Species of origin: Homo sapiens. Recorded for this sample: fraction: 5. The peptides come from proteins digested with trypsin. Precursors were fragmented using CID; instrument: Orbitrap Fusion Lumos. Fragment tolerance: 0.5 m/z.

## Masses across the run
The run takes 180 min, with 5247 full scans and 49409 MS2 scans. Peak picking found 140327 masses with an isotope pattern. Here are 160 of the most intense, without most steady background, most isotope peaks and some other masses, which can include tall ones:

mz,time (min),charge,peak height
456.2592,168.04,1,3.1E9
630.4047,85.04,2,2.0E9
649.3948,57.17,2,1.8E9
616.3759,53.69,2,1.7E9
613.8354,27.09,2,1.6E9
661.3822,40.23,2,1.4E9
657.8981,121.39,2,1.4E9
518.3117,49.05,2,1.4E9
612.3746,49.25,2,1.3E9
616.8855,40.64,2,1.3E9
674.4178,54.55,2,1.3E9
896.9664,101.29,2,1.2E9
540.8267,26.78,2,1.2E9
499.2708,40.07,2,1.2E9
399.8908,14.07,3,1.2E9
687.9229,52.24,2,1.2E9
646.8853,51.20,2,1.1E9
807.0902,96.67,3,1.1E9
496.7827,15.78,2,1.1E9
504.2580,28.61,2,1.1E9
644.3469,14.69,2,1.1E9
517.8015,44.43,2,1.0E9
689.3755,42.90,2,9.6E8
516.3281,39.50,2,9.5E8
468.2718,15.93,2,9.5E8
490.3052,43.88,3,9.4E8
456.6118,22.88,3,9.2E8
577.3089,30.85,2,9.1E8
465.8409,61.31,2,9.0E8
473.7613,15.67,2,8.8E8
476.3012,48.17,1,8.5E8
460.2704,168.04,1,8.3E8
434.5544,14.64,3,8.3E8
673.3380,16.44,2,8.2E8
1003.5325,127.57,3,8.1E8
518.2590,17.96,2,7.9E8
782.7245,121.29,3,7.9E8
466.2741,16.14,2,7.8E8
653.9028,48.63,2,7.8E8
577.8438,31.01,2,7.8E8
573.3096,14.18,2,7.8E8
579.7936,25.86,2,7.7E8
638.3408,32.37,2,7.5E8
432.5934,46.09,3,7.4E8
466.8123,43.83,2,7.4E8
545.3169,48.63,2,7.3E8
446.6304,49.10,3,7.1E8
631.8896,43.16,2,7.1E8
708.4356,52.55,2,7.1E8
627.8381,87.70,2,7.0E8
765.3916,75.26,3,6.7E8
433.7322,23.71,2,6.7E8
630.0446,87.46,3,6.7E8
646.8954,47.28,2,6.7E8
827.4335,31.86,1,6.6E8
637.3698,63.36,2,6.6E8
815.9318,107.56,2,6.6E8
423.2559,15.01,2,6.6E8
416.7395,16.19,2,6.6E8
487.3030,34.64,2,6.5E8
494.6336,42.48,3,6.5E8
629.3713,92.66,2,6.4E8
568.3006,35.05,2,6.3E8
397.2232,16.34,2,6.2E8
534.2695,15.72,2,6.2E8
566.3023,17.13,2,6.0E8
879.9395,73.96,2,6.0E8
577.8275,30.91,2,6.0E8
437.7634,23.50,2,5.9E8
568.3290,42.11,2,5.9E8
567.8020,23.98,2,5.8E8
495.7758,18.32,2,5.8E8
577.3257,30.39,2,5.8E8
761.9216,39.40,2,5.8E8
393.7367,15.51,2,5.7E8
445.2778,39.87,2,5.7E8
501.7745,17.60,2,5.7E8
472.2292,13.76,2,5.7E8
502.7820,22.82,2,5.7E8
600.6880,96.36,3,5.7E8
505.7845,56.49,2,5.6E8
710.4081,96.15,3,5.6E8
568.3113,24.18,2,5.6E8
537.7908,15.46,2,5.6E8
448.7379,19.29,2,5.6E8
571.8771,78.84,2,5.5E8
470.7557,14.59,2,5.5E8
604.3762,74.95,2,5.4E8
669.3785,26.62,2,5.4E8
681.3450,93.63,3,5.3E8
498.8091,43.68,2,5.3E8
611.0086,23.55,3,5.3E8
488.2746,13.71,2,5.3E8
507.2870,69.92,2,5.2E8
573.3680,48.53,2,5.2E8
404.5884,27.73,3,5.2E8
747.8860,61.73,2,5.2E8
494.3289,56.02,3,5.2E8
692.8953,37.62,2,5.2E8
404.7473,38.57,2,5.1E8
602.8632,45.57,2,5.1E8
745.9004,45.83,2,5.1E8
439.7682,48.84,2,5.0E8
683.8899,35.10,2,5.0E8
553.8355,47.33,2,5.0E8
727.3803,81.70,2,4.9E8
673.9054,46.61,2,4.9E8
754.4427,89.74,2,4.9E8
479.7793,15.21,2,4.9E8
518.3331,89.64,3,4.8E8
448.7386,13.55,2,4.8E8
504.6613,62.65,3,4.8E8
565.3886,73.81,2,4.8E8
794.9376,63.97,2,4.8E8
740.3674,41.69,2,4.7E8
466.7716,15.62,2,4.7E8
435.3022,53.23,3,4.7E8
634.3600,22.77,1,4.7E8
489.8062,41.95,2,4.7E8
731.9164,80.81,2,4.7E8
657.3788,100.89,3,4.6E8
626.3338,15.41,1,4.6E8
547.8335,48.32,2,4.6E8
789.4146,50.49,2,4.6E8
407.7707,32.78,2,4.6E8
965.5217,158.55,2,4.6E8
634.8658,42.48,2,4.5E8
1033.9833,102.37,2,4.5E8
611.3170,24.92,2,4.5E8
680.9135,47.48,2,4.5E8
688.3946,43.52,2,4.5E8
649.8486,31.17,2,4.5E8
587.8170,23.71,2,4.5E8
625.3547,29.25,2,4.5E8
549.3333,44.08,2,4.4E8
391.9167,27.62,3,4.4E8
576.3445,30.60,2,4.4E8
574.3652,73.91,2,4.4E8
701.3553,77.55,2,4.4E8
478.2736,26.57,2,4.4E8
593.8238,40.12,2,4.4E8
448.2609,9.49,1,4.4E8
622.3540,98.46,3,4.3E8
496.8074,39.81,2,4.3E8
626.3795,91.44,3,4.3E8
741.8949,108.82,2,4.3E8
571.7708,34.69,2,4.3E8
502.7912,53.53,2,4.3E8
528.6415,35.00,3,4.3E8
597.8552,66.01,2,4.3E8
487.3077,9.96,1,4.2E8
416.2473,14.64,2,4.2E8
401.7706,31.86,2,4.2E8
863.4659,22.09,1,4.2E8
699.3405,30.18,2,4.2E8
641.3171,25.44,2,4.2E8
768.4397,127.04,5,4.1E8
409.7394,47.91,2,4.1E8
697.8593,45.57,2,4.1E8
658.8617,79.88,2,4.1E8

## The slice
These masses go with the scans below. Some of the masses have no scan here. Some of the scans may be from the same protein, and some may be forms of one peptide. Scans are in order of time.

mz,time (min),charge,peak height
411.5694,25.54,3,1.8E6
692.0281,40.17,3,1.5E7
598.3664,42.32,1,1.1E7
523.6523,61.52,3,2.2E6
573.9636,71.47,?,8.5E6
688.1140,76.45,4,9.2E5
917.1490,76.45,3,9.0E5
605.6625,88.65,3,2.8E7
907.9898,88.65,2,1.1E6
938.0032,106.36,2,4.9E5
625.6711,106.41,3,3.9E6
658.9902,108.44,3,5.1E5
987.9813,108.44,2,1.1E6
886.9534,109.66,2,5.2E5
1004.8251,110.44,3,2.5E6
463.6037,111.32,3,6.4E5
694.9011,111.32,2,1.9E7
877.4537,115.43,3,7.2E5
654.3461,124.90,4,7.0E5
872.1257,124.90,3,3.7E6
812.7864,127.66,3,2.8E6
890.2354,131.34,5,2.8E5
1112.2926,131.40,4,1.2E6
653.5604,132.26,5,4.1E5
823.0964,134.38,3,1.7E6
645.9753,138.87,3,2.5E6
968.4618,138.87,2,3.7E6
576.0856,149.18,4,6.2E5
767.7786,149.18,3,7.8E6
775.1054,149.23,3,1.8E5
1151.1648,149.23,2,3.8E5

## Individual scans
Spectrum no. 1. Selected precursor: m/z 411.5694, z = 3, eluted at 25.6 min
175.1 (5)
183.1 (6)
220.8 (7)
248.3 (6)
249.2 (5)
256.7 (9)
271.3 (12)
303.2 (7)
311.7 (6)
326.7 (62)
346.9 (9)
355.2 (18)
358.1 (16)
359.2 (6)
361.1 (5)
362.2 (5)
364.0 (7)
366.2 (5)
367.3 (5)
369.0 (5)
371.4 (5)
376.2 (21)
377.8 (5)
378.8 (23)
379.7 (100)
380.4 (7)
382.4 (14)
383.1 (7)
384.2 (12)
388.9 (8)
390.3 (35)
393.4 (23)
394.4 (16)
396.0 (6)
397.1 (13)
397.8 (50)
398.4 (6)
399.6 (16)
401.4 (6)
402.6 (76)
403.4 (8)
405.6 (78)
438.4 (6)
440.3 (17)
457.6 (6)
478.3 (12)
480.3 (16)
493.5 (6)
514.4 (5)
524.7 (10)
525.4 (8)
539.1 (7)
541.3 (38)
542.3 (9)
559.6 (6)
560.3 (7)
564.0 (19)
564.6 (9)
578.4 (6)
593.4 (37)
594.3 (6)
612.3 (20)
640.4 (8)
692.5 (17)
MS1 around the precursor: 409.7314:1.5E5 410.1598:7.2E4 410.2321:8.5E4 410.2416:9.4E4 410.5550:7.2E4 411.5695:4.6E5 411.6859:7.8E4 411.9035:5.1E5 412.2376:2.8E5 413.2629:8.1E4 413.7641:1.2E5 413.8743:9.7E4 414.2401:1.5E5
Assignments: 175.1: y_1+ +R | 303.2: y_2+ +Q | 440.3: y_3+ +H | 541.3: y_4+ +T | 271.3: y_4++ | 640.4: y_5+ +V | 480.3: b_2+ +(+229.16)-SY | 593.4: b_3+ +L | 692.5: b_4+ +V | 346.9: b_4++ | 405.6: p-H2O+++ | 542.3: y_4+ 13C | 594.3: b_3+ 13C
Peptide: (+229.16)-SYLVTHQR (80%)

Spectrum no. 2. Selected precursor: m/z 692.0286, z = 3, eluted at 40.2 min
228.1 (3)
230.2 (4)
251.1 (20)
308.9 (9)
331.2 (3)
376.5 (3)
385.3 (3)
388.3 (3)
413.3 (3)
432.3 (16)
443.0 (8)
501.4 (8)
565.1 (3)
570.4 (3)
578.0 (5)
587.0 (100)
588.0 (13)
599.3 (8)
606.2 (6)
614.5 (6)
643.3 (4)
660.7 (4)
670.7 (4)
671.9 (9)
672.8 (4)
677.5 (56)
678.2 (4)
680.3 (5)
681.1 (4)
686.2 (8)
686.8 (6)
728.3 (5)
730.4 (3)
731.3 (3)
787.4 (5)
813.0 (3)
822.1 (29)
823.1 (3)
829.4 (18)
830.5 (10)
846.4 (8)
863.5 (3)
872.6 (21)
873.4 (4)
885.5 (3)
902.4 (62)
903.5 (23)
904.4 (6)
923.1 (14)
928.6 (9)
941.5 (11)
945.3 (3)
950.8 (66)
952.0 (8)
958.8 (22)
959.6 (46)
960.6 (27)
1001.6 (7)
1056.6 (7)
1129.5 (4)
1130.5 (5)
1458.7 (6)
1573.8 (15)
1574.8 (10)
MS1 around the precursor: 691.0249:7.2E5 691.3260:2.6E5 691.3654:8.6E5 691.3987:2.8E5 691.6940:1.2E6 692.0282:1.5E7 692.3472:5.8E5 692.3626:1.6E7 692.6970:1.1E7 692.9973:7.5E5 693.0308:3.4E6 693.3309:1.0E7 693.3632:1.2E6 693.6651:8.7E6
Assignments: 251.1: y_4++ | 308.9: y_5++ +D | 846.4: y_7+ +TE | 587.0: y_10++ +VQV | 822.1: y_15++ | 432.3: b_2+ +(+229.16)-TT | 643.3: b_4+ +PN | 730.4: b_5+ +S | 902.4: b_7+ +GD | 1001.6: b_8+ +V | 1129.5: b_9+ +Q | 1458.7: b_12+ +VTE | 1573.8: b_13+ +D | 950.8: b_16++ +AVR | 413.3: y_3-NH3+ | 599.3: y_5-NH3+ | 728.3: y_6-NH3+ | 829.4: y_7-NH3+ | 928.6: y_8-NH3+ | 1056.6: y_9-NH3+ | 578.0: y_10-H2O++ | 813.0: y_15-H2O++ | 885.5: b_7-NH3+ | 941.5: b_16-H2O++ | 872.6: y_16++ or b_15++ | 686.2: p-H2O+++ | 830.5: y_7-NH3+ 13C | 903.5: b_7+ 13C | 1574.8: b_13+ 13C
Peptide: (+229.16)-TTPNSGDVQVTEDAVRR (99%)

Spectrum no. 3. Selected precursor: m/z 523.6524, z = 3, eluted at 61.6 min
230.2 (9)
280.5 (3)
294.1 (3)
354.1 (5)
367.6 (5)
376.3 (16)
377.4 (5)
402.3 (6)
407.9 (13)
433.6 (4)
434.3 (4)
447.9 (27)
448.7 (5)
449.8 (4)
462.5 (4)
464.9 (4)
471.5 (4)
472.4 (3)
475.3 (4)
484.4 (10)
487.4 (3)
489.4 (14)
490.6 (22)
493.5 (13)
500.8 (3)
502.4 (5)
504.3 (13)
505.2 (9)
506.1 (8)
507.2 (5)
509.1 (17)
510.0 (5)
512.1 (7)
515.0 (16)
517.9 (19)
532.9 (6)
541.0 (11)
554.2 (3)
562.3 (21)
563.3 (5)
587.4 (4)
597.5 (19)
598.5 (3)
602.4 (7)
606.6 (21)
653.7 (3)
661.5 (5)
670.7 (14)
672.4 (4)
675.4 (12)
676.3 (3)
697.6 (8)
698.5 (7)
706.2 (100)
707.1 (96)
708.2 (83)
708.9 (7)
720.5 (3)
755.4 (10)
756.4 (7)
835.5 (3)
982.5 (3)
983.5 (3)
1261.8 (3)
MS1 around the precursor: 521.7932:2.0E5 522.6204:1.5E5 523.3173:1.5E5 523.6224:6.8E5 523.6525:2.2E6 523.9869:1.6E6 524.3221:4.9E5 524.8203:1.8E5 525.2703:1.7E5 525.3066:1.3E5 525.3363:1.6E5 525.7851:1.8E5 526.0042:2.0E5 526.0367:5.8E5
Assignments: 376.3: y_1+ +K(+229.16) | 562.3: y_3+ +GE | 675.4: y_4+ +L | 835.5: y_5+ +C(+57.02) | 982.5: y_6+ +F | 587.4: b_1+ +(+229.16)-K(+229.16) | 447.9: b_3++ +FC(+57.02) | 504.3: b_4++ +L | 532.9: b_5++ +G | 597.5: b_6++ +E | 706.2: a_2+ | 517.9: p-H2O+++ | 377.4: y_1+ 13C | 563.3: y_3+ 13C | 676.3: y_4+ 13C
Peptide: (+229.16)-K(+229.16)FC(+57.02)LGEK(+229.16) (99%)

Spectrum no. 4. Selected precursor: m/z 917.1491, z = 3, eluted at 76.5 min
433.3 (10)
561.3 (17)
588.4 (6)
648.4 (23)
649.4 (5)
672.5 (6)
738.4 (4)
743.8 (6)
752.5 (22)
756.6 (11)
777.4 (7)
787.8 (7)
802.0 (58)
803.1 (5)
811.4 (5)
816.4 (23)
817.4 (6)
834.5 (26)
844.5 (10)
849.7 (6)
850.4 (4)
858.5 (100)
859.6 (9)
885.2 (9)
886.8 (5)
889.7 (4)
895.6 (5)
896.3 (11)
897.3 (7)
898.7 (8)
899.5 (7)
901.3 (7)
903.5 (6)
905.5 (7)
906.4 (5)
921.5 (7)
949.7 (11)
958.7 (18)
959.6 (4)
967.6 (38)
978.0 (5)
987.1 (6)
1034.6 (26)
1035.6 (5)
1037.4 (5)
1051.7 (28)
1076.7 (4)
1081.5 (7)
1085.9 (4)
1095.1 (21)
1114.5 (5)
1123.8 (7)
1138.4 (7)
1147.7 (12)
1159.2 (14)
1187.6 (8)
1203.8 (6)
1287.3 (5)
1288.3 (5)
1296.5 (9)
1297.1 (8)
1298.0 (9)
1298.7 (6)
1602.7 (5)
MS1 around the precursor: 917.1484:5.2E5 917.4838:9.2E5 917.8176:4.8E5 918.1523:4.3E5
Assignments: 433.3: y_2+ +GK(+229.16) | 561.3: y_4+ +GA | 648.4: y_5+ +S | 777.4: y_6+ +E | 834.5: y_7+ +G | 921.5: y_8+ +S | 1034.6: y_9+ +I | 1147.7: y_10+ +I | 967.6: y_16++ | 1081.5: y_18++ +ID | 1138.4: y_19++ +I | 1203.8: y_20++ +M | 588.4: b_3+ +(+229.16)-NMI | 672.5: b_9++ | 752.5: b_10++ +C(+57.02) | 1602.7: b_11+ +V | 802.0: b_11++ | 858.5: b_12++ +I | 987.1: b_15++ +ISG | 1051.7: b_16++ +E | 1095.1: b_17++ +S | 1123.8: b_18++ +G | 1159.2: b_19++ +A | 903.5: y_8-H2O+ | 949.7: b_14-H2O++ | 978.0: b_15-H2O++ | 816.4: b_5+ or y_7-H2O+ | 958.7: b_14++ or y_16-H2O++ | 649.4: y_5+ 13C | 1035.6: y_9+ 13C
Peptide: (+229.16)-NMIIDRENQC(+57.02)VIISGESGAGK(+229.16) (99%)

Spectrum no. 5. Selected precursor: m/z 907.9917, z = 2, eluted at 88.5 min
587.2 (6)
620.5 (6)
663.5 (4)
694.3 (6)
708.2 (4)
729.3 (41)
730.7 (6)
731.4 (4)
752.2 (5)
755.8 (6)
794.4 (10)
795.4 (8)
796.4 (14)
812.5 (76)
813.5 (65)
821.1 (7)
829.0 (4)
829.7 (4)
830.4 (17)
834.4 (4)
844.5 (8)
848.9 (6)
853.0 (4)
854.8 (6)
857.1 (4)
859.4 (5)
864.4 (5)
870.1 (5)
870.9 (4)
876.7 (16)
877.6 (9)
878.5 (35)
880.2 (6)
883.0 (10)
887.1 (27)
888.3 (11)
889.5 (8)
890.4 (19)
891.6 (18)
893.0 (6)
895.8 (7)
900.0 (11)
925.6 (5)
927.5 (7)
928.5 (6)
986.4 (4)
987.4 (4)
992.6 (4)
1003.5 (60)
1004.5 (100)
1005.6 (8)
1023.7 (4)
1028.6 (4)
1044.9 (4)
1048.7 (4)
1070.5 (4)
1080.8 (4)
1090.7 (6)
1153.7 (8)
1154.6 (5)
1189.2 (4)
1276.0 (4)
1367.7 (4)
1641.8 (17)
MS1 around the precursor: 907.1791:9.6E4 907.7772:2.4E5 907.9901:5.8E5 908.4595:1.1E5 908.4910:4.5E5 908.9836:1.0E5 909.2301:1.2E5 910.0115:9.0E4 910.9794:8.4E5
Assignments: 587.2: y_4+ | 812.5: y_6+ +QP | 927.5: y_7+ +D | 1153.7: y_9+ +PE | 729.3: y_11++ +FR | 1003.5: b_6+ | 794.4: y_6-H2O+ | 986.4: b_6-NH3+ | 731.4: a_4+ | 900.0: p-NH3++ | 1154.6: y_9+ 13C
Peptide: (+229.16)-EFRPEDQPWLLR (98%)

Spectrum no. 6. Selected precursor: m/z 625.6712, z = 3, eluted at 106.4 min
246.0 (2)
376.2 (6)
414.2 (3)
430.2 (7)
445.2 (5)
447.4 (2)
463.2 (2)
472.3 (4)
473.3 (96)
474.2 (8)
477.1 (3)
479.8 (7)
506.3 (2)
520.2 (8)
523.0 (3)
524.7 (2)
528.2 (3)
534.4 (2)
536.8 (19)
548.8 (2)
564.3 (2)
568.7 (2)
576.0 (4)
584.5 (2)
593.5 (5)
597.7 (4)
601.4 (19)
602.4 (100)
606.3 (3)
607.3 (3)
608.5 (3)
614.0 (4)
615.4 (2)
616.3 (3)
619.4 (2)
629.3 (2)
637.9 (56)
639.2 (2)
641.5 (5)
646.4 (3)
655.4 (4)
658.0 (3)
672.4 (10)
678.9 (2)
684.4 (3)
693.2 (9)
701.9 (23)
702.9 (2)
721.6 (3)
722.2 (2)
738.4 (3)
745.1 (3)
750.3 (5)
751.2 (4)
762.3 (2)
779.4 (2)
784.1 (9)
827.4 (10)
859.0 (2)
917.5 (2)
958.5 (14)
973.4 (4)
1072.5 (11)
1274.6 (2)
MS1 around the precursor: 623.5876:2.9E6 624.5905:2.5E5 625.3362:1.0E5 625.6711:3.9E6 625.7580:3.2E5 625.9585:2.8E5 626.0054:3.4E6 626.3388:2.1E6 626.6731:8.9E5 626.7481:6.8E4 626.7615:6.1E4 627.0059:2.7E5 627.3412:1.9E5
Assignments: 376.2: y_1+ +K(+229.16) | 473.3: y_2+ +P | 601.4: y_3+ +Q | 672.4: y_4+ +A | 917.5: y_6+ +NM | 430.2: b_2+ +(+229.16)-SL | 641.5: b_4+ +PN | 827.4: b_5+ +W | 958.5: b_6+ +M | 479.8: b_6++ | 1072.5: b_7+ +N | 536.8: b_7++ | 602.4: b_8++ +M | 1274.6: b_9+ +A | 637.9: b_9++ | 701.9: b_10++ +Q | 655.4: y_4-NH3+ | 693.2: b_10-H2O++ or b_10-NH3++ | 474.2: y_2+ 13C
Peptide: (+229.16)-SLPNWMNMAQPK(+229.16) (99%)

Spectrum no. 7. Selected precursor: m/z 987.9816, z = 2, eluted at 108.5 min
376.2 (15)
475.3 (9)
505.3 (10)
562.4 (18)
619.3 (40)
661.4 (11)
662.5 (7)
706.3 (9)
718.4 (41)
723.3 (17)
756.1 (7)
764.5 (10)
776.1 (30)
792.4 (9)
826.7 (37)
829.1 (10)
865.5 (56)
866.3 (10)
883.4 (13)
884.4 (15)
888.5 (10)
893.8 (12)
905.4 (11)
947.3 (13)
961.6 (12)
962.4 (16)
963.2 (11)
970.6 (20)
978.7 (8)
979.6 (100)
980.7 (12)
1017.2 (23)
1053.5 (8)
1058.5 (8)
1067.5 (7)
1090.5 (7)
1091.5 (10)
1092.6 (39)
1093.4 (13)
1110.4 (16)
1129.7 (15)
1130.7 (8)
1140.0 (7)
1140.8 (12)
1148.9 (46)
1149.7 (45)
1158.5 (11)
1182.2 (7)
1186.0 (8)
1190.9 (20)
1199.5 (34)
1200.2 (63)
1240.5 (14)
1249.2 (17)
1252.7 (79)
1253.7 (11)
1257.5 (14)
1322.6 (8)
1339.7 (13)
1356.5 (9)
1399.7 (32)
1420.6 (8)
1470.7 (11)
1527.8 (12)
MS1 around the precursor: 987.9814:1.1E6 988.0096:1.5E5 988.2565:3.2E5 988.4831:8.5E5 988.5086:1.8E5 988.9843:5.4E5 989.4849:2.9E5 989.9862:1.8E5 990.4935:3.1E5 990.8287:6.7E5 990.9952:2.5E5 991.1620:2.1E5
Assignments: 376.2: y_1+ +K(+229.16) | 505.3: y_2+ +E | 619.3: y_3+ +N | 718.4: y_4+ +V | 865.5: y_5+ +F | 1092.6: y_7+ +IN | 1252.7: y_8+ +C(+57.02) | 1399.7: y_9+ +F | 1527.8: y_10+ +Q | 764.5: y_10++ | 829.1: y_11++ +E | 723.3: b_6+ | 883.4: b_7+ +C(+57.02) | 1110.4: b_9+ +IN | 1257.5: b_10+ +F | 1356.5: b_11+ +V | 1470.7: b_12+ +N | 961.6: y_6-H2O+ | 706.3: b_6-NH3+ | 1240.5: b_10-NH3+ | 1339.7: b_11-NH3+ | 1253.7: y_8+ 13C
Peptide: NGFEQFC(+57.02)INFVNEK(+229.16) (99%)

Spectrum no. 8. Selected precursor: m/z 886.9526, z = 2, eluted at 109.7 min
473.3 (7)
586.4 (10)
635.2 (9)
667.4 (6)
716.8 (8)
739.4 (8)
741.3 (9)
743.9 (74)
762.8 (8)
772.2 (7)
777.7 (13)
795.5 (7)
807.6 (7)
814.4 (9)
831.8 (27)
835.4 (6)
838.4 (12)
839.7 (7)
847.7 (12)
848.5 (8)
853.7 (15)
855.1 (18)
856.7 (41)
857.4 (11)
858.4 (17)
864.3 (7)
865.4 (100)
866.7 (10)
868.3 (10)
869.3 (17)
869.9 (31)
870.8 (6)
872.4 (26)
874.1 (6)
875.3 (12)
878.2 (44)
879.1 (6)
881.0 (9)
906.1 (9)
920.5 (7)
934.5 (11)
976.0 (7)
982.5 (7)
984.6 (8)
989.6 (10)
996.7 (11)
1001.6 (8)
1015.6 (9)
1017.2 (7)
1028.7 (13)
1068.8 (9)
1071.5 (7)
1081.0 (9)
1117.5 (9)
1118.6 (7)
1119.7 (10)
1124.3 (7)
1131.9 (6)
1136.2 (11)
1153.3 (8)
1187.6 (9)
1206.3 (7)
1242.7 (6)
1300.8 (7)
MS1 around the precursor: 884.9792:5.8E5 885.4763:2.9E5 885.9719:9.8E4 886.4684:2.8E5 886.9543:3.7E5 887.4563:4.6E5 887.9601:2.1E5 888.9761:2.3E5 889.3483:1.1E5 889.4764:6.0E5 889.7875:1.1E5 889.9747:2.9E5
Assignments: no ion series assigned
Peptide: none found

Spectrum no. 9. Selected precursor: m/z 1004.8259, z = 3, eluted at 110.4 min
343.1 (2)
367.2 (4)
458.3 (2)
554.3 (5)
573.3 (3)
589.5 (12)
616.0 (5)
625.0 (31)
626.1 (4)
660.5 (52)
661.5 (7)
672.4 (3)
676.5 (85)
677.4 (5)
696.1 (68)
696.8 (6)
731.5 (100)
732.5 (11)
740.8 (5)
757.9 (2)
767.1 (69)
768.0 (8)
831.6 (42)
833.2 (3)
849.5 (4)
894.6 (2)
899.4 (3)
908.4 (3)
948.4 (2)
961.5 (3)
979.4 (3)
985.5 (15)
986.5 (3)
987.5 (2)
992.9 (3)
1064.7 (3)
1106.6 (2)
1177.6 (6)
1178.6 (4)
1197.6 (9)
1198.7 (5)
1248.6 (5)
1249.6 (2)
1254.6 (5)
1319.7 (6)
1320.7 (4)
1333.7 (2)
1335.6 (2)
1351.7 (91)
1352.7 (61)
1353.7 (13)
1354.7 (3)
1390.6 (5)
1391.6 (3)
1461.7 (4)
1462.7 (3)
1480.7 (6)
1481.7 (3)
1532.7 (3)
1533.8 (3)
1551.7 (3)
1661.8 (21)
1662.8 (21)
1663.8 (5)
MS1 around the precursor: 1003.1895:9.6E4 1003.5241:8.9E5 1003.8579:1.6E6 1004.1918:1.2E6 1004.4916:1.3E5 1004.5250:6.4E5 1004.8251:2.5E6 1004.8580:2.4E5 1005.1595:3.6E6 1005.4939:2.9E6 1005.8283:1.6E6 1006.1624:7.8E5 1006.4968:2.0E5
Assignments: 672.4: y_6+ | 985.5: y_9+ +PSE | 1197.6: y_11+ +PD | 1254.6: y_12+ +G | 1351.7: y_13+ +P | 676.5: y_13++ | 1480.7: y_14+ +E | 740.8: y_14++ | 1551.7: y_15+ +A | 1177.6: b_8+ | 589.5: b_8++ | 1248.6: b_9+ +A | 625.0: b_9++ | 1319.7: b_10+ +A | 660.5: b_10++ | 1390.6: b_11+ +A | 696.1: b_11++ | 1461.7: b_12+ +A | 731.5: b_12++ | 1532.7: b_13+ +A | 767.1: b_13++ | 1661.8: b_14+ +E | 831.6: b_14++ | 908.4: b_16++ +PG | 1333.7: y_13-H2O+ | 899.4: b_16-H2O++ | 986.5: y_9+ 13C | 1178.6: b_8+ 13C | 1198.7: y_11+ 13C | 1249.6: b_9+ 13C | 1320.7: b_10+ 13C | 1352.7: y_13+ 13C | 1391.6: b_11+ 13C | 1481.7: y_14+ 13C | 1662.8: b_14+ 13C
Peptide: (+229.16)-FVDEQEEAAAAAAEPGPDPSEVDGLLR (99%)

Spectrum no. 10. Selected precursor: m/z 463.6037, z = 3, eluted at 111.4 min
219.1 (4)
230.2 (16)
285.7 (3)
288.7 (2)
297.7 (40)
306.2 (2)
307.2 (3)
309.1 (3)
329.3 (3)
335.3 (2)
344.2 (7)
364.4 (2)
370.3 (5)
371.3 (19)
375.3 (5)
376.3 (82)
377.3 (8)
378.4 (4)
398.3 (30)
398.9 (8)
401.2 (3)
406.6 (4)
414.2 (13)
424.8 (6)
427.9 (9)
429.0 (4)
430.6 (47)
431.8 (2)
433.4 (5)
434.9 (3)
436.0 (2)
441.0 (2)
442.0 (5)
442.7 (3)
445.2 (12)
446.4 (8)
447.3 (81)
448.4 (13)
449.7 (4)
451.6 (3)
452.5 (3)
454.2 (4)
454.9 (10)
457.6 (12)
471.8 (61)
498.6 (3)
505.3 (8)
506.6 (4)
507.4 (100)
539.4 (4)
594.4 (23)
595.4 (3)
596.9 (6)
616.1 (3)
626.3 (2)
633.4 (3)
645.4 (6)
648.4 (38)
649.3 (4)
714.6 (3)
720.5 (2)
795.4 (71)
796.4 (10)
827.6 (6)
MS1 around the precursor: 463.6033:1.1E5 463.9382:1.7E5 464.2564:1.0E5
Assignments: 376.3: y_1+ +K(+229.16) | 447.3: y_2+ +A | 594.4: y_3+ +F | 297.7: y_3++ | 371.3: y_4++ +F | 648.4: b_4+ | 795.4: b_5+ +F | 398.3: b_5++ | 471.8: b_6++ +F | 507.4: b_7++ +A | 457.6: p-H2O+++ | 377.3: y_1+ 13C | 448.4: y_2+ 13C | 595.4: y_3+ 13C | 649.3: b_4+ 13C | 796.4: b_5+ 13C
Peptide: (+229.16)-EFAAFFAK(+229.16) (99%)

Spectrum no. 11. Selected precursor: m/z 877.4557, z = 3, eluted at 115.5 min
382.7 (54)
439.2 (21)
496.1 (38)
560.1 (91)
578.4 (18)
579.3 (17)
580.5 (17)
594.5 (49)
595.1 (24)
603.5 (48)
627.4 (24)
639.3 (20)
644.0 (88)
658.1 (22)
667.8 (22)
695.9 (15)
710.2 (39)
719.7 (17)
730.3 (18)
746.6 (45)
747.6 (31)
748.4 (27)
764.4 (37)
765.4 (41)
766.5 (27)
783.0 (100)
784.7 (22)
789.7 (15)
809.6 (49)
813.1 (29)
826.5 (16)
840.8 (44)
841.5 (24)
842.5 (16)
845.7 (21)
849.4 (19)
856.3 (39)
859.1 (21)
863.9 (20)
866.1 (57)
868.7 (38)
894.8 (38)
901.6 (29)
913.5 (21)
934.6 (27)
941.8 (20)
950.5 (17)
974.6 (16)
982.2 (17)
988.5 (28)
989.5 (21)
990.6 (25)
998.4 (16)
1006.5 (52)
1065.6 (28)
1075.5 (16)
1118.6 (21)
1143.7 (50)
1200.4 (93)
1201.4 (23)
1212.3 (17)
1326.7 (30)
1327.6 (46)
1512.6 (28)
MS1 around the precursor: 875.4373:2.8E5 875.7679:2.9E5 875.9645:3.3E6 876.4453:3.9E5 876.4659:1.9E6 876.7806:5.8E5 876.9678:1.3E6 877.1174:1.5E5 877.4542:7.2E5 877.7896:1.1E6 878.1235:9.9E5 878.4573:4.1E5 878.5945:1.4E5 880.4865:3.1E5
Assignments: 950.5: y_8+ | 1065.6: y_9+ +D | 1326.7: y_11+ +NM(+15.99) | 1512.6: y_13+ +SV | 627.4: b_4+ | 764.4: b_5+ +H | 382.7: b_5++ | 439.2: b_6++ +L | 990.6: b_7+ +L | 496.1: b_7++ | 1118.6: b_8+ +Q | 560.1: b_8++ | 603.5: b_9++ +S | 710.2: b_11++ +VN | 840.8: b_13++ +M(+15.99)D | 941.8: b_15++ +SD | 1006.5: b_16++ +Q | 1143.7: b_18++ +FQ | 1200.4: b_19++ +L | 644.0: b_10-H2O++
Peptide: (+229.16)-QGVLHLLQSVNM(+15.99)DSDQFQLGR (99%)

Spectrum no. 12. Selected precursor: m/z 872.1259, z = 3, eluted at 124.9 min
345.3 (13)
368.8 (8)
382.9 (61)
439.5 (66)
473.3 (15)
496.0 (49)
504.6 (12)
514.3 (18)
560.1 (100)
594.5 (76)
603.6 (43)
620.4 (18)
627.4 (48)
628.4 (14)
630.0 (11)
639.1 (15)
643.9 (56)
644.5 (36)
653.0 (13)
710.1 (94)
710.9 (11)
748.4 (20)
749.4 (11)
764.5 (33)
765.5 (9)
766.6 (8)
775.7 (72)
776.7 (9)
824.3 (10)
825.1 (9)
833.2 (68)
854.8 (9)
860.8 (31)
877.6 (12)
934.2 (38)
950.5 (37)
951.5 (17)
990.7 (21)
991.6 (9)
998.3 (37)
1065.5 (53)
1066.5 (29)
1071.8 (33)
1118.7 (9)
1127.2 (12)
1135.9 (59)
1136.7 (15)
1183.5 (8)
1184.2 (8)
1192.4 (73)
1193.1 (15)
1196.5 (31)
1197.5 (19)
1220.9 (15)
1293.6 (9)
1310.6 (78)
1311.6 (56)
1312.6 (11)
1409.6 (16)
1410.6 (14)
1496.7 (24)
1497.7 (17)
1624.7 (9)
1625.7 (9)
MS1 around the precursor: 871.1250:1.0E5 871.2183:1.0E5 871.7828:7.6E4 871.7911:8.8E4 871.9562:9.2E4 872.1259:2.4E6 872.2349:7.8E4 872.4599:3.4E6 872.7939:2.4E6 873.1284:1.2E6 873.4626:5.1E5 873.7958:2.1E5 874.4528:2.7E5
Relative to scan 11, the neutral mass is about 15.99 Da lighter. Shared peaks include that scan's b_7+, b_7++, b_8+, b_8++, b_9++, b_11++, y_8+ and y_9+. Shifted by that mass, divided by the ion's charge: scan 11's b_13++ to 833.2, b_15++ to 934.2, b_16++ to 998.3, b_18++ to 1135.9, b_19++ to 1192.4.
Assignments: 345.3: y_3+ +LGR | 473.3: y_4+ +Q | 620.4: y_5+ +F | 748.4: y_6+ +Q | 950.5: y_8+ +SD | 1065.5: y_9+ +D | 1196.5: y_10+ +M | 1310.6: y_11+ +N | 1409.6: y_12+ +V | 1496.7: y_13+ +S | 1624.7: y_14+ +Q | 514.3: b_3+ +(+229.16)-QGV | 627.4: b_4+ +L | 764.5: b_5+ +H | 382.9: b_5++ | 877.6: b_6+ +L | 439.5: b_6++ | 990.7: b_7+ +L | 496.0: b_7++ | 1118.7: b_8+ +Q | 560.1: b_8++ | 603.6: b_9++ +S | 653.0: b_10++ +V | 710.1: b_11++ +N | 775.7: b_12++ +M | 833.2: b_13++ +D | 934.2: b_15++ +SD | 998.3: b_16++ +Q | 1071.8: b_17++ +F | 1135.9: b_18++ +Q | 1192.4: b_19++ +L | 1220.9: b_20++ +G | 1293.6: y_11-NH3+ | 643.9: b_10-H2O++ | 628.4: b_4+ 13C | 749.4: y_6+ 13C | 765.5: b_5+ 13C | 951.5: y_8+ 13C | 991.6: b_7+ 13C | 1066.5: y_9+ 13C | 1197.5: y_10+ 13C | 1311.6: y_11+ 13C | 1410.6: y_12+ 13C | 1497.7: y_13+ 13C | 1625.7: y_14+ 13C
Peptide: (+229.16)-QGVLHLLQSVNMDSDQFQLGR (99%)

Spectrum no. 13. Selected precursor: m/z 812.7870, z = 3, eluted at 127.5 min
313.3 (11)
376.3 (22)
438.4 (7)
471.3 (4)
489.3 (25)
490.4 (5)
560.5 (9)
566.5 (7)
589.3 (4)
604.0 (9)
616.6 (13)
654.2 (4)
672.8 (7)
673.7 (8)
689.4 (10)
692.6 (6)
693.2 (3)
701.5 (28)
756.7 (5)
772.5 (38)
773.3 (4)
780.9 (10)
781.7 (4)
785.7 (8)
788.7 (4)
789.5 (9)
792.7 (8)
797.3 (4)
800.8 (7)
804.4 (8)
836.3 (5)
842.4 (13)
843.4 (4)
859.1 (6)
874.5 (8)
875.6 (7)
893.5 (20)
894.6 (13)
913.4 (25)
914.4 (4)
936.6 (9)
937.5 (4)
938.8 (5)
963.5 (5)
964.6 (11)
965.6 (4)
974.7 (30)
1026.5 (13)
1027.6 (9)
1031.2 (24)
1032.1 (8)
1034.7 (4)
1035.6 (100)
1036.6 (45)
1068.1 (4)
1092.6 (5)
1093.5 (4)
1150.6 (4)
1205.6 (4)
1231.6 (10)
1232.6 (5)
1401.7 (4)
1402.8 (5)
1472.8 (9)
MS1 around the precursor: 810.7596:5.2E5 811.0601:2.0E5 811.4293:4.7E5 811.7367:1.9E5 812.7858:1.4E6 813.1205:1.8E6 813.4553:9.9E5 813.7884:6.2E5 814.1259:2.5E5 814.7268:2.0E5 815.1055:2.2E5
Assignments: 376.3: y_1+ +K(+229.16) | 489.3: y_2+ +L | 560.5: y_3+ +A | 689.4: y_4+ +E | 836.3: y_5+ +M(+15.99) | 893.5: y_6+ +G | 964.6: y_7+ +A | 1092.6: y_8+ +Q | 1205.6: y_9+ +I | 1401.7: y_11+ +PV | 701.5: y_11++ | 589.3: b_3+ +(+229.16)-ETE | 789.5: b_5+ +TV | 936.6: b_6+ +F | 1035.6: b_7+ +V | 1231.6: b_9+ +PV | 616.6: b_9++ | 672.8: b_10++ +I | 1472.8: b_11+ +Q | 772.5: b_12++ +A | 974.7: b_16++ | 692.6: y_11-H2O++ | 874.5: b_14++ or y_14++ | 490.4: y_2+ 13C | 894.6: y_6+ 13C | 937.5: b_6+ 13C | 1036.6: b_7+ 13C | 1232.6: b_9+ 13C
Peptide: (+229.16)-ETETVFVPVIQAGM(+15.99)EALK(+229.16) (99%)

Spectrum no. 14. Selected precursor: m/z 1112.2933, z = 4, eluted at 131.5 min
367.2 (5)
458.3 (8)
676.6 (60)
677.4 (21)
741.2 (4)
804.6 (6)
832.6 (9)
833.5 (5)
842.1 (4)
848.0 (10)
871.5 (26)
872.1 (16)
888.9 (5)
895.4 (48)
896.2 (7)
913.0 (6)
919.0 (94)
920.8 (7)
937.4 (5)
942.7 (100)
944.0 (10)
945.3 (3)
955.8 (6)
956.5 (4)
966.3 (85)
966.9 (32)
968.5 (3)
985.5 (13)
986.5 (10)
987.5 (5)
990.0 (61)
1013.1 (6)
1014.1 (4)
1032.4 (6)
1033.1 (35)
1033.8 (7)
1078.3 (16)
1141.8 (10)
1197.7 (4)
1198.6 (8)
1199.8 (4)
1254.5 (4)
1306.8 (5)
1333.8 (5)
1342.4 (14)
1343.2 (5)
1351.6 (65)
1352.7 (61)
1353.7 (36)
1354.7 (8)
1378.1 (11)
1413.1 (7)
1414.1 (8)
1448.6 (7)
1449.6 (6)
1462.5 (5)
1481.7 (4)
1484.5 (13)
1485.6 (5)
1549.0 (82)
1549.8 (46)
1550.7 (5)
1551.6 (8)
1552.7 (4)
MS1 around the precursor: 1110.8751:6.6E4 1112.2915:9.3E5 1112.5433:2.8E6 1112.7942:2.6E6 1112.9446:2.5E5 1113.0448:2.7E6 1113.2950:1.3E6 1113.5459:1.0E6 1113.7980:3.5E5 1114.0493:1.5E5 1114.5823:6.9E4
Against scan 9, this peptide measures about 1433.69 Da heavier. Recurring here: scan 9's y_9+, y_11+, y_12+, y_13+, y_13++ and y_15+.
Assignments: 458.3: y_4+ | 985.5: y_9+ | 1197.7: y_11+ +PD | 1254.5: y_12+ +G | 1351.6: y_13+ +P | 676.6: y_13++ | 1551.6: y_15+ +AE | 832.6: b_10++ | 955.8: b_12++ +FV | 1013.1: b_13++ +D | 1141.8: b_15++ +EQ | 871.5: y_8-NH3+ | 968.5: y_9-NH3+ | 986.5: y_9+ 13C | 1352.7: y_13+ 13C | 1552.7: y_15+ 13C
Peptide: (+229.16)-VDIDEFDENK(+229.16)FVDEQEEAAAAAAEPGPDPSEVDGLLR (90%)

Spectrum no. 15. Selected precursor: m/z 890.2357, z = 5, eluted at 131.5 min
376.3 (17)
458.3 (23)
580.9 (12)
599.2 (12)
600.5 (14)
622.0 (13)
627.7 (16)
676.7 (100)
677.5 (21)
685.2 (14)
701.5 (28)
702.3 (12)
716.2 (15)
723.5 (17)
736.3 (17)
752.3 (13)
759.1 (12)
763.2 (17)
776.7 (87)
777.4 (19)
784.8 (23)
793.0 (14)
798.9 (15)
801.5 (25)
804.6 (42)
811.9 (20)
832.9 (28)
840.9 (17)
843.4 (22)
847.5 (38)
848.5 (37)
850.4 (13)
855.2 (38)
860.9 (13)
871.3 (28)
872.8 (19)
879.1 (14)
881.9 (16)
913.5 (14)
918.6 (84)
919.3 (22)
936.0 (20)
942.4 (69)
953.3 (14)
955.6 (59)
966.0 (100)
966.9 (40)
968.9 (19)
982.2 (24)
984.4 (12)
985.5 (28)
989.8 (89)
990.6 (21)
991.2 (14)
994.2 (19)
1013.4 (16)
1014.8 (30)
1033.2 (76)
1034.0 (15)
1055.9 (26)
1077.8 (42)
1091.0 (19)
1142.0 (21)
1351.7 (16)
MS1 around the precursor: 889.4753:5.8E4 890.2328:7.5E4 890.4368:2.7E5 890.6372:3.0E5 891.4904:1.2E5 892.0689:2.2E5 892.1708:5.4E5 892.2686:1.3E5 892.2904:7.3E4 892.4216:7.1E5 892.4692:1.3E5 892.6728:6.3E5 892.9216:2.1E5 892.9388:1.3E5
Assignments: 458.3: y_4+ | 985.5: y_9+ | 1351.7: y_13+ | 676.7: y_13++ | 776.7: y_15++ +AE | 811.9: y_16++ +A | 847.5: y_17++ +A | 918.6: y_19++ +AA | 955.6: b_12++ | 1013.4: b_13++ +D | 1077.8: b_14++ +E | 801.5: y_7+ or b_5+
Peptide: (+229.16)-VDIDEFDENK(+229.16)FVDEQEEAAAAAAEPGPDPSEVDGLLR as its M+1 isotope (80%); or (+229.16)-VDIDEFDEN(+0.98)K(+229.16)FVDEQEEAAAAAAEPGPDPSEVDGLLR (10%)
The extra dalton could be deamidation or an isotope peak.

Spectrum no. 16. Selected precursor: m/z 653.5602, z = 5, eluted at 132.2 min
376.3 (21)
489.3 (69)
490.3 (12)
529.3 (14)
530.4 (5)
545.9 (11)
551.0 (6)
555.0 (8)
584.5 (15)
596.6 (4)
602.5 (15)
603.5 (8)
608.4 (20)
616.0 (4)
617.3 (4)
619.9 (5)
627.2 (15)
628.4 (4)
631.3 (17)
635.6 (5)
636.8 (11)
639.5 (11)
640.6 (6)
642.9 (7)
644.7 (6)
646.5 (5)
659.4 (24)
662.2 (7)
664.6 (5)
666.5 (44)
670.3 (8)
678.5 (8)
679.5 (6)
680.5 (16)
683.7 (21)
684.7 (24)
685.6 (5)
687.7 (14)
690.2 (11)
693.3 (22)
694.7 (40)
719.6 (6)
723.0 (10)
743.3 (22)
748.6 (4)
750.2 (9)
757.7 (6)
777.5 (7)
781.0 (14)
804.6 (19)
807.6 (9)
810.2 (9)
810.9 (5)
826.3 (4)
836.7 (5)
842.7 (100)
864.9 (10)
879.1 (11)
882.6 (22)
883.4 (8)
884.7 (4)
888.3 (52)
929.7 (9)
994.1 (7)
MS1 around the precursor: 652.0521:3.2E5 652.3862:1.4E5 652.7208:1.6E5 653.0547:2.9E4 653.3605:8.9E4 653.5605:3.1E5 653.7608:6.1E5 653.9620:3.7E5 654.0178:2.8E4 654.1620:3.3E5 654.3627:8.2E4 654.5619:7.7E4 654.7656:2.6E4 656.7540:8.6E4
Assignments: no ion series assigned
Peptide: unknown

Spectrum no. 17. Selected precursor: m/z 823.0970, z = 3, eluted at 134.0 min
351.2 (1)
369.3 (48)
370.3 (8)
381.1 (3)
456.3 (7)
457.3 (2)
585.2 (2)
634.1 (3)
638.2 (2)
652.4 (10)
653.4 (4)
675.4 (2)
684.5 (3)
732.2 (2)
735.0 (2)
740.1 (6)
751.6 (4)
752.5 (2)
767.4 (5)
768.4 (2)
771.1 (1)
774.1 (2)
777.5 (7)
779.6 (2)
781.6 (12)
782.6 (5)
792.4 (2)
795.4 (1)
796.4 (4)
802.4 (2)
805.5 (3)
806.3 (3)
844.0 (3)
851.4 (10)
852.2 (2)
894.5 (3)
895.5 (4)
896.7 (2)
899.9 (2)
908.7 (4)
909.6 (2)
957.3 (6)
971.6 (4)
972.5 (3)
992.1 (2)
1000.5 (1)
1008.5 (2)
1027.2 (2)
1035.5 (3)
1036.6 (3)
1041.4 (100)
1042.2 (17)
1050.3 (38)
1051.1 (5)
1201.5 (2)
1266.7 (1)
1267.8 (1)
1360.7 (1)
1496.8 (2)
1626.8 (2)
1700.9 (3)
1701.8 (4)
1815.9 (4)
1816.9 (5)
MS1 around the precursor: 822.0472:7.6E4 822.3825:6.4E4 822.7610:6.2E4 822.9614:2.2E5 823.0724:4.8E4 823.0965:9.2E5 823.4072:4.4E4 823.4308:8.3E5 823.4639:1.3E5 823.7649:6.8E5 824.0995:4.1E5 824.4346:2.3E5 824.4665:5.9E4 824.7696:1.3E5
Assignments: 369.3: y_3+ +PPR | 652.4: y_6+ +PSV | 767.4: y_7+ +D | 971.6: y_9+ +GF | 844.0: y_15++ | 456.3: b_2+ +(+229.16)-LL | 781.6: b_5+ +PVE | 1266.7: b_9+ | 684.5: b_10++ +T | 1496.8: b_11+ +E | 777.5: b_12++ +G | 1700.9: b_13+ +F | 851.4: b_13++ | 1050.3: b_17++ | 740.1: b_11-H2O++ | 1041.4: b_17-H2O++ | 370.3: y_3+ 13C | 457.3: b_2+ 13C | 653.4: y_6+ 13C | 768.4: y_7+ 13C | 782.6: b_5+ 13C | 972.5: y_9+ 13C | 1701.8: b_13+ 13C
Peptide: (+229.16)-LLPVEPC(+57.02)DLTEGFDPSVPPR (99%)

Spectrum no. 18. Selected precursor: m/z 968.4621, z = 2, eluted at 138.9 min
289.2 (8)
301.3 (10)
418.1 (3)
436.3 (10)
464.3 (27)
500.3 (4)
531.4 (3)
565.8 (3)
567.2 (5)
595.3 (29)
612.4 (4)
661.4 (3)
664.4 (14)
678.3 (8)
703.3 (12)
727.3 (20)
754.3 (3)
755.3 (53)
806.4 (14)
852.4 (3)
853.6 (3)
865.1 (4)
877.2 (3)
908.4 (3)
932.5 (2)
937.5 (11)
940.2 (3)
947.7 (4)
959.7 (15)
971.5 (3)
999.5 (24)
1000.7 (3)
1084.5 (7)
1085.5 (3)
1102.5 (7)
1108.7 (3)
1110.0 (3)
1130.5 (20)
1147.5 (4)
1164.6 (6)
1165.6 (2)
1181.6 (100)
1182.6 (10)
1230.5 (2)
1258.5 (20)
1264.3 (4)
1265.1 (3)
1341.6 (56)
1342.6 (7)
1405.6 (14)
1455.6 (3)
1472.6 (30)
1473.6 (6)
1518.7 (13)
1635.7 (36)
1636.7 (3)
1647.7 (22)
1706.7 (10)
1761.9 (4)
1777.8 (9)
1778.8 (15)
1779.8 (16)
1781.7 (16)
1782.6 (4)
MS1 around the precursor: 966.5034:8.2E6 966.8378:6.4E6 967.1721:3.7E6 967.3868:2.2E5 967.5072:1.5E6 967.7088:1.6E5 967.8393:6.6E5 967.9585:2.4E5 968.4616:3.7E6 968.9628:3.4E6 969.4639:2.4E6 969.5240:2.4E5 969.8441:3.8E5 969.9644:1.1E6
Assignments: 289.2: y_3+ +GGR | 418.1: y_4+ +E | 531.4: y_5+ +I | 678.3: y_6+ +F | 806.4: y_7+ +Q | 937.5: y_8+ +M | 1084.5: y_9+ +F | 1181.6: y_10+ +P | 1341.6: y_11+ +C(+57.02) | 1472.6: y_12+ +M | 1635.7: y_13+ +Y | 301.3: b_1+ +(+229.16)-A | 464.3: b_2+ +Y | 595.3: b_3+ +M | 755.3: b_4+ +C(+57.02) | 852.4: b_5+ +P | 999.5: b_6+ +F | 1130.5: b_7+ +M | 1258.5: b_8+ +Q | 1405.6: b_9+ +F | 1518.7: b_10+ +I | 1647.7: b_11+ +E | 1761.9: b_13+ +GG | 661.4: y_6-NH3+ | 1164.6: y_10-NH3+ | 1455.6: y_12-NH3+ | 436.3: a_2+ | 567.2: a_3+ | 727.3: a_4+ | 971.5: a_6+ | 1102.5: a_7+ | 959.7: p-H2O++ | 1000.7: b_6+ 13C | 1085.5: y_9+ 13C | 1165.6: y_10-NH3+ 13C | 1182.6: y_10+ 13C | 1342.6: y_11+ 13C | 1473.6: y_12+ 13C | 1636.7: y_13+ 13C
Peptide: (+229.16)-AYMC(+57.02)PFMQFIEGGR (99%)

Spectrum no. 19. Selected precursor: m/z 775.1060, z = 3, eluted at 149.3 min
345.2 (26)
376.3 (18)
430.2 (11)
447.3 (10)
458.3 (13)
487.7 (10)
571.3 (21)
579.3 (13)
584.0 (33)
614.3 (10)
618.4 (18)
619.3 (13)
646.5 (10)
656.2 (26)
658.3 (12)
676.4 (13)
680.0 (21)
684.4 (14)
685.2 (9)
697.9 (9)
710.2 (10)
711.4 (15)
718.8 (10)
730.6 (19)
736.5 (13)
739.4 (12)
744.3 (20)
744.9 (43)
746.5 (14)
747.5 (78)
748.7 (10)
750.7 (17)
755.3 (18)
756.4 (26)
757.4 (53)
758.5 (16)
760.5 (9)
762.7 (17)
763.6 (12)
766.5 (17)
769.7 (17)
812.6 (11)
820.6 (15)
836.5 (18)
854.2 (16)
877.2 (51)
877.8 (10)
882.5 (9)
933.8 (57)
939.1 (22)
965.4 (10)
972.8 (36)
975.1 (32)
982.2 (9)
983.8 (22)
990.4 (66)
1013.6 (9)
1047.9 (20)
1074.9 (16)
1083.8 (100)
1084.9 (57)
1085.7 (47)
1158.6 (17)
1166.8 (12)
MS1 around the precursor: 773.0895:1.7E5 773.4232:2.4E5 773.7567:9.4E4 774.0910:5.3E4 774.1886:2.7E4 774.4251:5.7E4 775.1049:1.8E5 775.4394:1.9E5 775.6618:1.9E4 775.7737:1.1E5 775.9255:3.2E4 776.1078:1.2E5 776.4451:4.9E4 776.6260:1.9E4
Assignments: 376.3: y_1+ +K(+229.16) | 447.3: y_2+ +A | 618.4: y_4+ +GN | 836.5: y_6+ +AF | 756.4: y_12++ | 820.6: y_13++ +Q | 877.2: y_14++ +L | 933.8: y_15++ +I | 990.4: y_16++ +I | 345.2: b_1+ +(+229.16)-D | 458.3: b_2+ +I | 571.3: b_3+ +I | 684.4: b_4+ +L | 812.6: b_5+ +Q | 1013.6: b_7+ +SN | 939.1: b_15++ | 430.2: a_2+ or y_2-NH3+ | 747.5: y_5-H2O+ or y_12-H2O++
Peptide: (+229.16)-DIILQSNPLLEAFGNAK(+229.16), carrying a sodium ion in place of a proton (+21.982 Da) at an undetermined site (90%)

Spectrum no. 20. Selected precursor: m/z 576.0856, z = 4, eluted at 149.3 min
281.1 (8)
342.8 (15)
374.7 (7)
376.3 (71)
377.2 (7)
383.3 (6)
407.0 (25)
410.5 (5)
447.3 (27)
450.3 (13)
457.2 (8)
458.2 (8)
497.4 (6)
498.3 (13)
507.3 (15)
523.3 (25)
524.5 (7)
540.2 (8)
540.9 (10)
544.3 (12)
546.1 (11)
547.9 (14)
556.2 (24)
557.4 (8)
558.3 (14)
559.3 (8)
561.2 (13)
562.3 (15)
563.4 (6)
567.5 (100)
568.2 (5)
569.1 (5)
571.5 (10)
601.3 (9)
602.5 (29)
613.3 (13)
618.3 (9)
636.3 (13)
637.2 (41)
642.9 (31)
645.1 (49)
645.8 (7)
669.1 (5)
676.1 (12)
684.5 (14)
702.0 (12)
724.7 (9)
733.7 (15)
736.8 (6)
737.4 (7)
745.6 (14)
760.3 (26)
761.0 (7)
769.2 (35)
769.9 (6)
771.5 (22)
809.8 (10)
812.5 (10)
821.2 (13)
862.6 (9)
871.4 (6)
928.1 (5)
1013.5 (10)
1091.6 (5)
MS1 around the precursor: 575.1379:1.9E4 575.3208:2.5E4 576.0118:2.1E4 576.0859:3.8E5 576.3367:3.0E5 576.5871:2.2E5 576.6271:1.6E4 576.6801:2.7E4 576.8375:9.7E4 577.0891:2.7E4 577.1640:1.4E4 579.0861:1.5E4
Compared with scan 19, this peptide measures about 21.98 Da lighter. The peaks in common include scan 19's b_2+, b_3+, b_4+, b_5+, b_7+, y_1+, y_2+ and y_4+. Shifted by that mass, divided by the ion's charge: that scan's b_15++ to 928.1, y_12++ to 745.6, y_13++ to 809.8.
Assignments: 376.3: y_1+ +K(+229.16) | 447.3: y_2+ +A | 561.2: y_3+ +N | 618.3: y_4+ +G | 383.3: y_5++ +F | 645.1: y_10++ | 702.0: y_11++ +N | 745.6: y_12++ +S | 809.8: y_13++ +Q | 458.2: b_2+ +(+229.16)-DI | 571.5: b_3+ +I | 684.5: b_4+ +L | 812.5: b_5+ +Q | 1013.5: b_7+ +SN | 556.2: b_8++ +P | 669.1: b_10++ +LL | 733.7: b_11++ +E | 769.2: b_12++ +A | 928.1: b_15++ +FGN | 544.3: y_3-NH3+ | 601.3: y_4-NH3+ | 377.2: y_1+ 13C
Peptide: (+229.16)-DIILQSNPLLEAFGNAK(+229.16) (99%)

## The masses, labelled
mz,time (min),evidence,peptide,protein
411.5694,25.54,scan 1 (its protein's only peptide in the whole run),(+229.16)-SYLVTHQR (uncertain),"ZNF316, if the peptide is right (rests on one peptide)"
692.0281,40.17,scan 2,(+229.16)-TTPNSGDVQVTEDAVRR,GTF2F1
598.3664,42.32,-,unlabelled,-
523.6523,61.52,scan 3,(+229.16)-K(+229.16)FC(+57.02)LGEK(+229.16),GEMIN2
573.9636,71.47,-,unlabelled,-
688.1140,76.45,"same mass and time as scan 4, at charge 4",(+229.16)-NMIIDRENQC(+57.02)VIISGESGAGK(+229.16),MYO1E
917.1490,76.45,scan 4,(+229.16)-NMIIDRENQC(+57.02)VIISGESGAGK(+229.16),MYO1E
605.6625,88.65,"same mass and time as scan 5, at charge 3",(+229.16)-EFRPEDQPWLLR,GTF2F1
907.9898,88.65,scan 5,(+229.16)-EFRPEDQPWLLR,GTF2F1
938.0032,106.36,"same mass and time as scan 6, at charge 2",(+229.16)-SLPNWMNMAQPK(+229.16),EXOC4
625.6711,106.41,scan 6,(+229.16)-SLPNWMNMAQPK(+229.16),EXOC4
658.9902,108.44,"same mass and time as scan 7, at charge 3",NGFEQFC(+57.02)INFVNEK(+229.16),MYO1E (or a close relative)
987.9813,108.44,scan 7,NGFEQFC(+57.02)INFVNEK(+229.16),MYO1E (or a close relative)
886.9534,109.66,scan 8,unlabelled,-
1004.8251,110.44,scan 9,(+229.16)-FVDEQEEAAAAAAEPGPDPSEVDGLLR,ARPC5L
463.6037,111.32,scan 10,(+229.16)-EFAAFFAK(+229.16),EXOC4
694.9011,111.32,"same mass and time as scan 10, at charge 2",(+229.16)-EFAAFFAK(+229.16),EXOC4
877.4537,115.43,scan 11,(+229.16)-QGVLHLLQSVNM(+15.99)DSDQFQLGR,MYO1E
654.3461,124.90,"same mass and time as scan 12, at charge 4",(+229.16)-QGVLHLLQSVNMDSDQFQLGR,MYO1E
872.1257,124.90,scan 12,(+229.16)-QGVLHLLQSVNMDSDQFQLGR,MYO1E
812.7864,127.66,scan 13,(+229.16)-ETETVFVPVIQAGM(+15.99)EALK(+229.16),SEC24C
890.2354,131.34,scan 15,(+229.16)-VDIDEFDENK(+229.16)FVDEQEEAAAAAAEPGPDPSEVDGLLR as its M+1 isotope (uncertain),ARPC5L
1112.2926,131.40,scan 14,(+229.16)-VDIDEFDENK(+229.16)FVDEQEEAAAAAAEPGPDPSEVDGLLR,ARPC5L
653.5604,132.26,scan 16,unlabelled,-
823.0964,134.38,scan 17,(+229.16)-LLPVEPC(+57.02)DLTEGFDPSVPPR,GEMIN2
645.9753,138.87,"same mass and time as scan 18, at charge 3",(+229.16)-AYMC(+57.02)PFMQFIEGGR,SEC24C (or a close relative)
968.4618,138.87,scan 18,(+229.16)-AYMC(+57.02)PFMQFIEGGR,SEC24C (or a close relative)
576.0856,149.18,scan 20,(+229.16)-DIILQSNPLLEAFGNAK(+229.16),MYO1E (or a close relative)
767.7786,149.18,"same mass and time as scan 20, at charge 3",(+229.16)-DIILQSNPLLEAFGNAK(+229.16),MYO1E (or a close relative)
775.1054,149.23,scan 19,(+229.16)-DIILQSNPLLEAFGNAK(+229.16) + a sodium ion in place of a proton (+21.982 Da) (site open),MYO1E (or a close relative)
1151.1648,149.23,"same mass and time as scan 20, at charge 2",(+229.16)-DIILQSNPLLEAFGNAK(+229.16),MYO1E (or a close relative)

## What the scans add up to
- Scans 2 and 5: 2 peptides of General transcription factor IIF subunit 1 (GTF2F1, P35269). These scans cover residues 90-101 and 445-461 of its 517 residues.
- Scans 3 and 17: 2 peptides of Gem-associated protein 2 (GEMIN2, O14893). These scans cover residues 28-47 and 146-152 of its 280 residues.
- Scans 4, 7, 11, 12, 19 and 20: 4 peptides of Unconventional myosin-Ie (MYO1E, Q12965). These scans cover residues 98-118, 144-160, 398-411 and 653-673 of its 1108 residues. 2 of the peptides could also come from a close relative.
- Scans 6 and 10: 2 peptides of Exocyst complex component 4 (EXOC4, Q96A65). These scans cover residues 424-431 and 651-662 of its 974 residues.
- Scans 9, 14 and 15: 2 peptides of Actin-related protein 2/3 complex subunit 5-like protein (ARPC5L, Q9BPX5). These scans cover residues 13-49 of its 153 residues.
- Scans 13 and 18: 2 peptides of Protein transport protein Sec24C (SEC24C, P53992). These scans cover residues 430-443 and 614-631 of its 1094 residues. 1 of the peptides could also come from a close relative.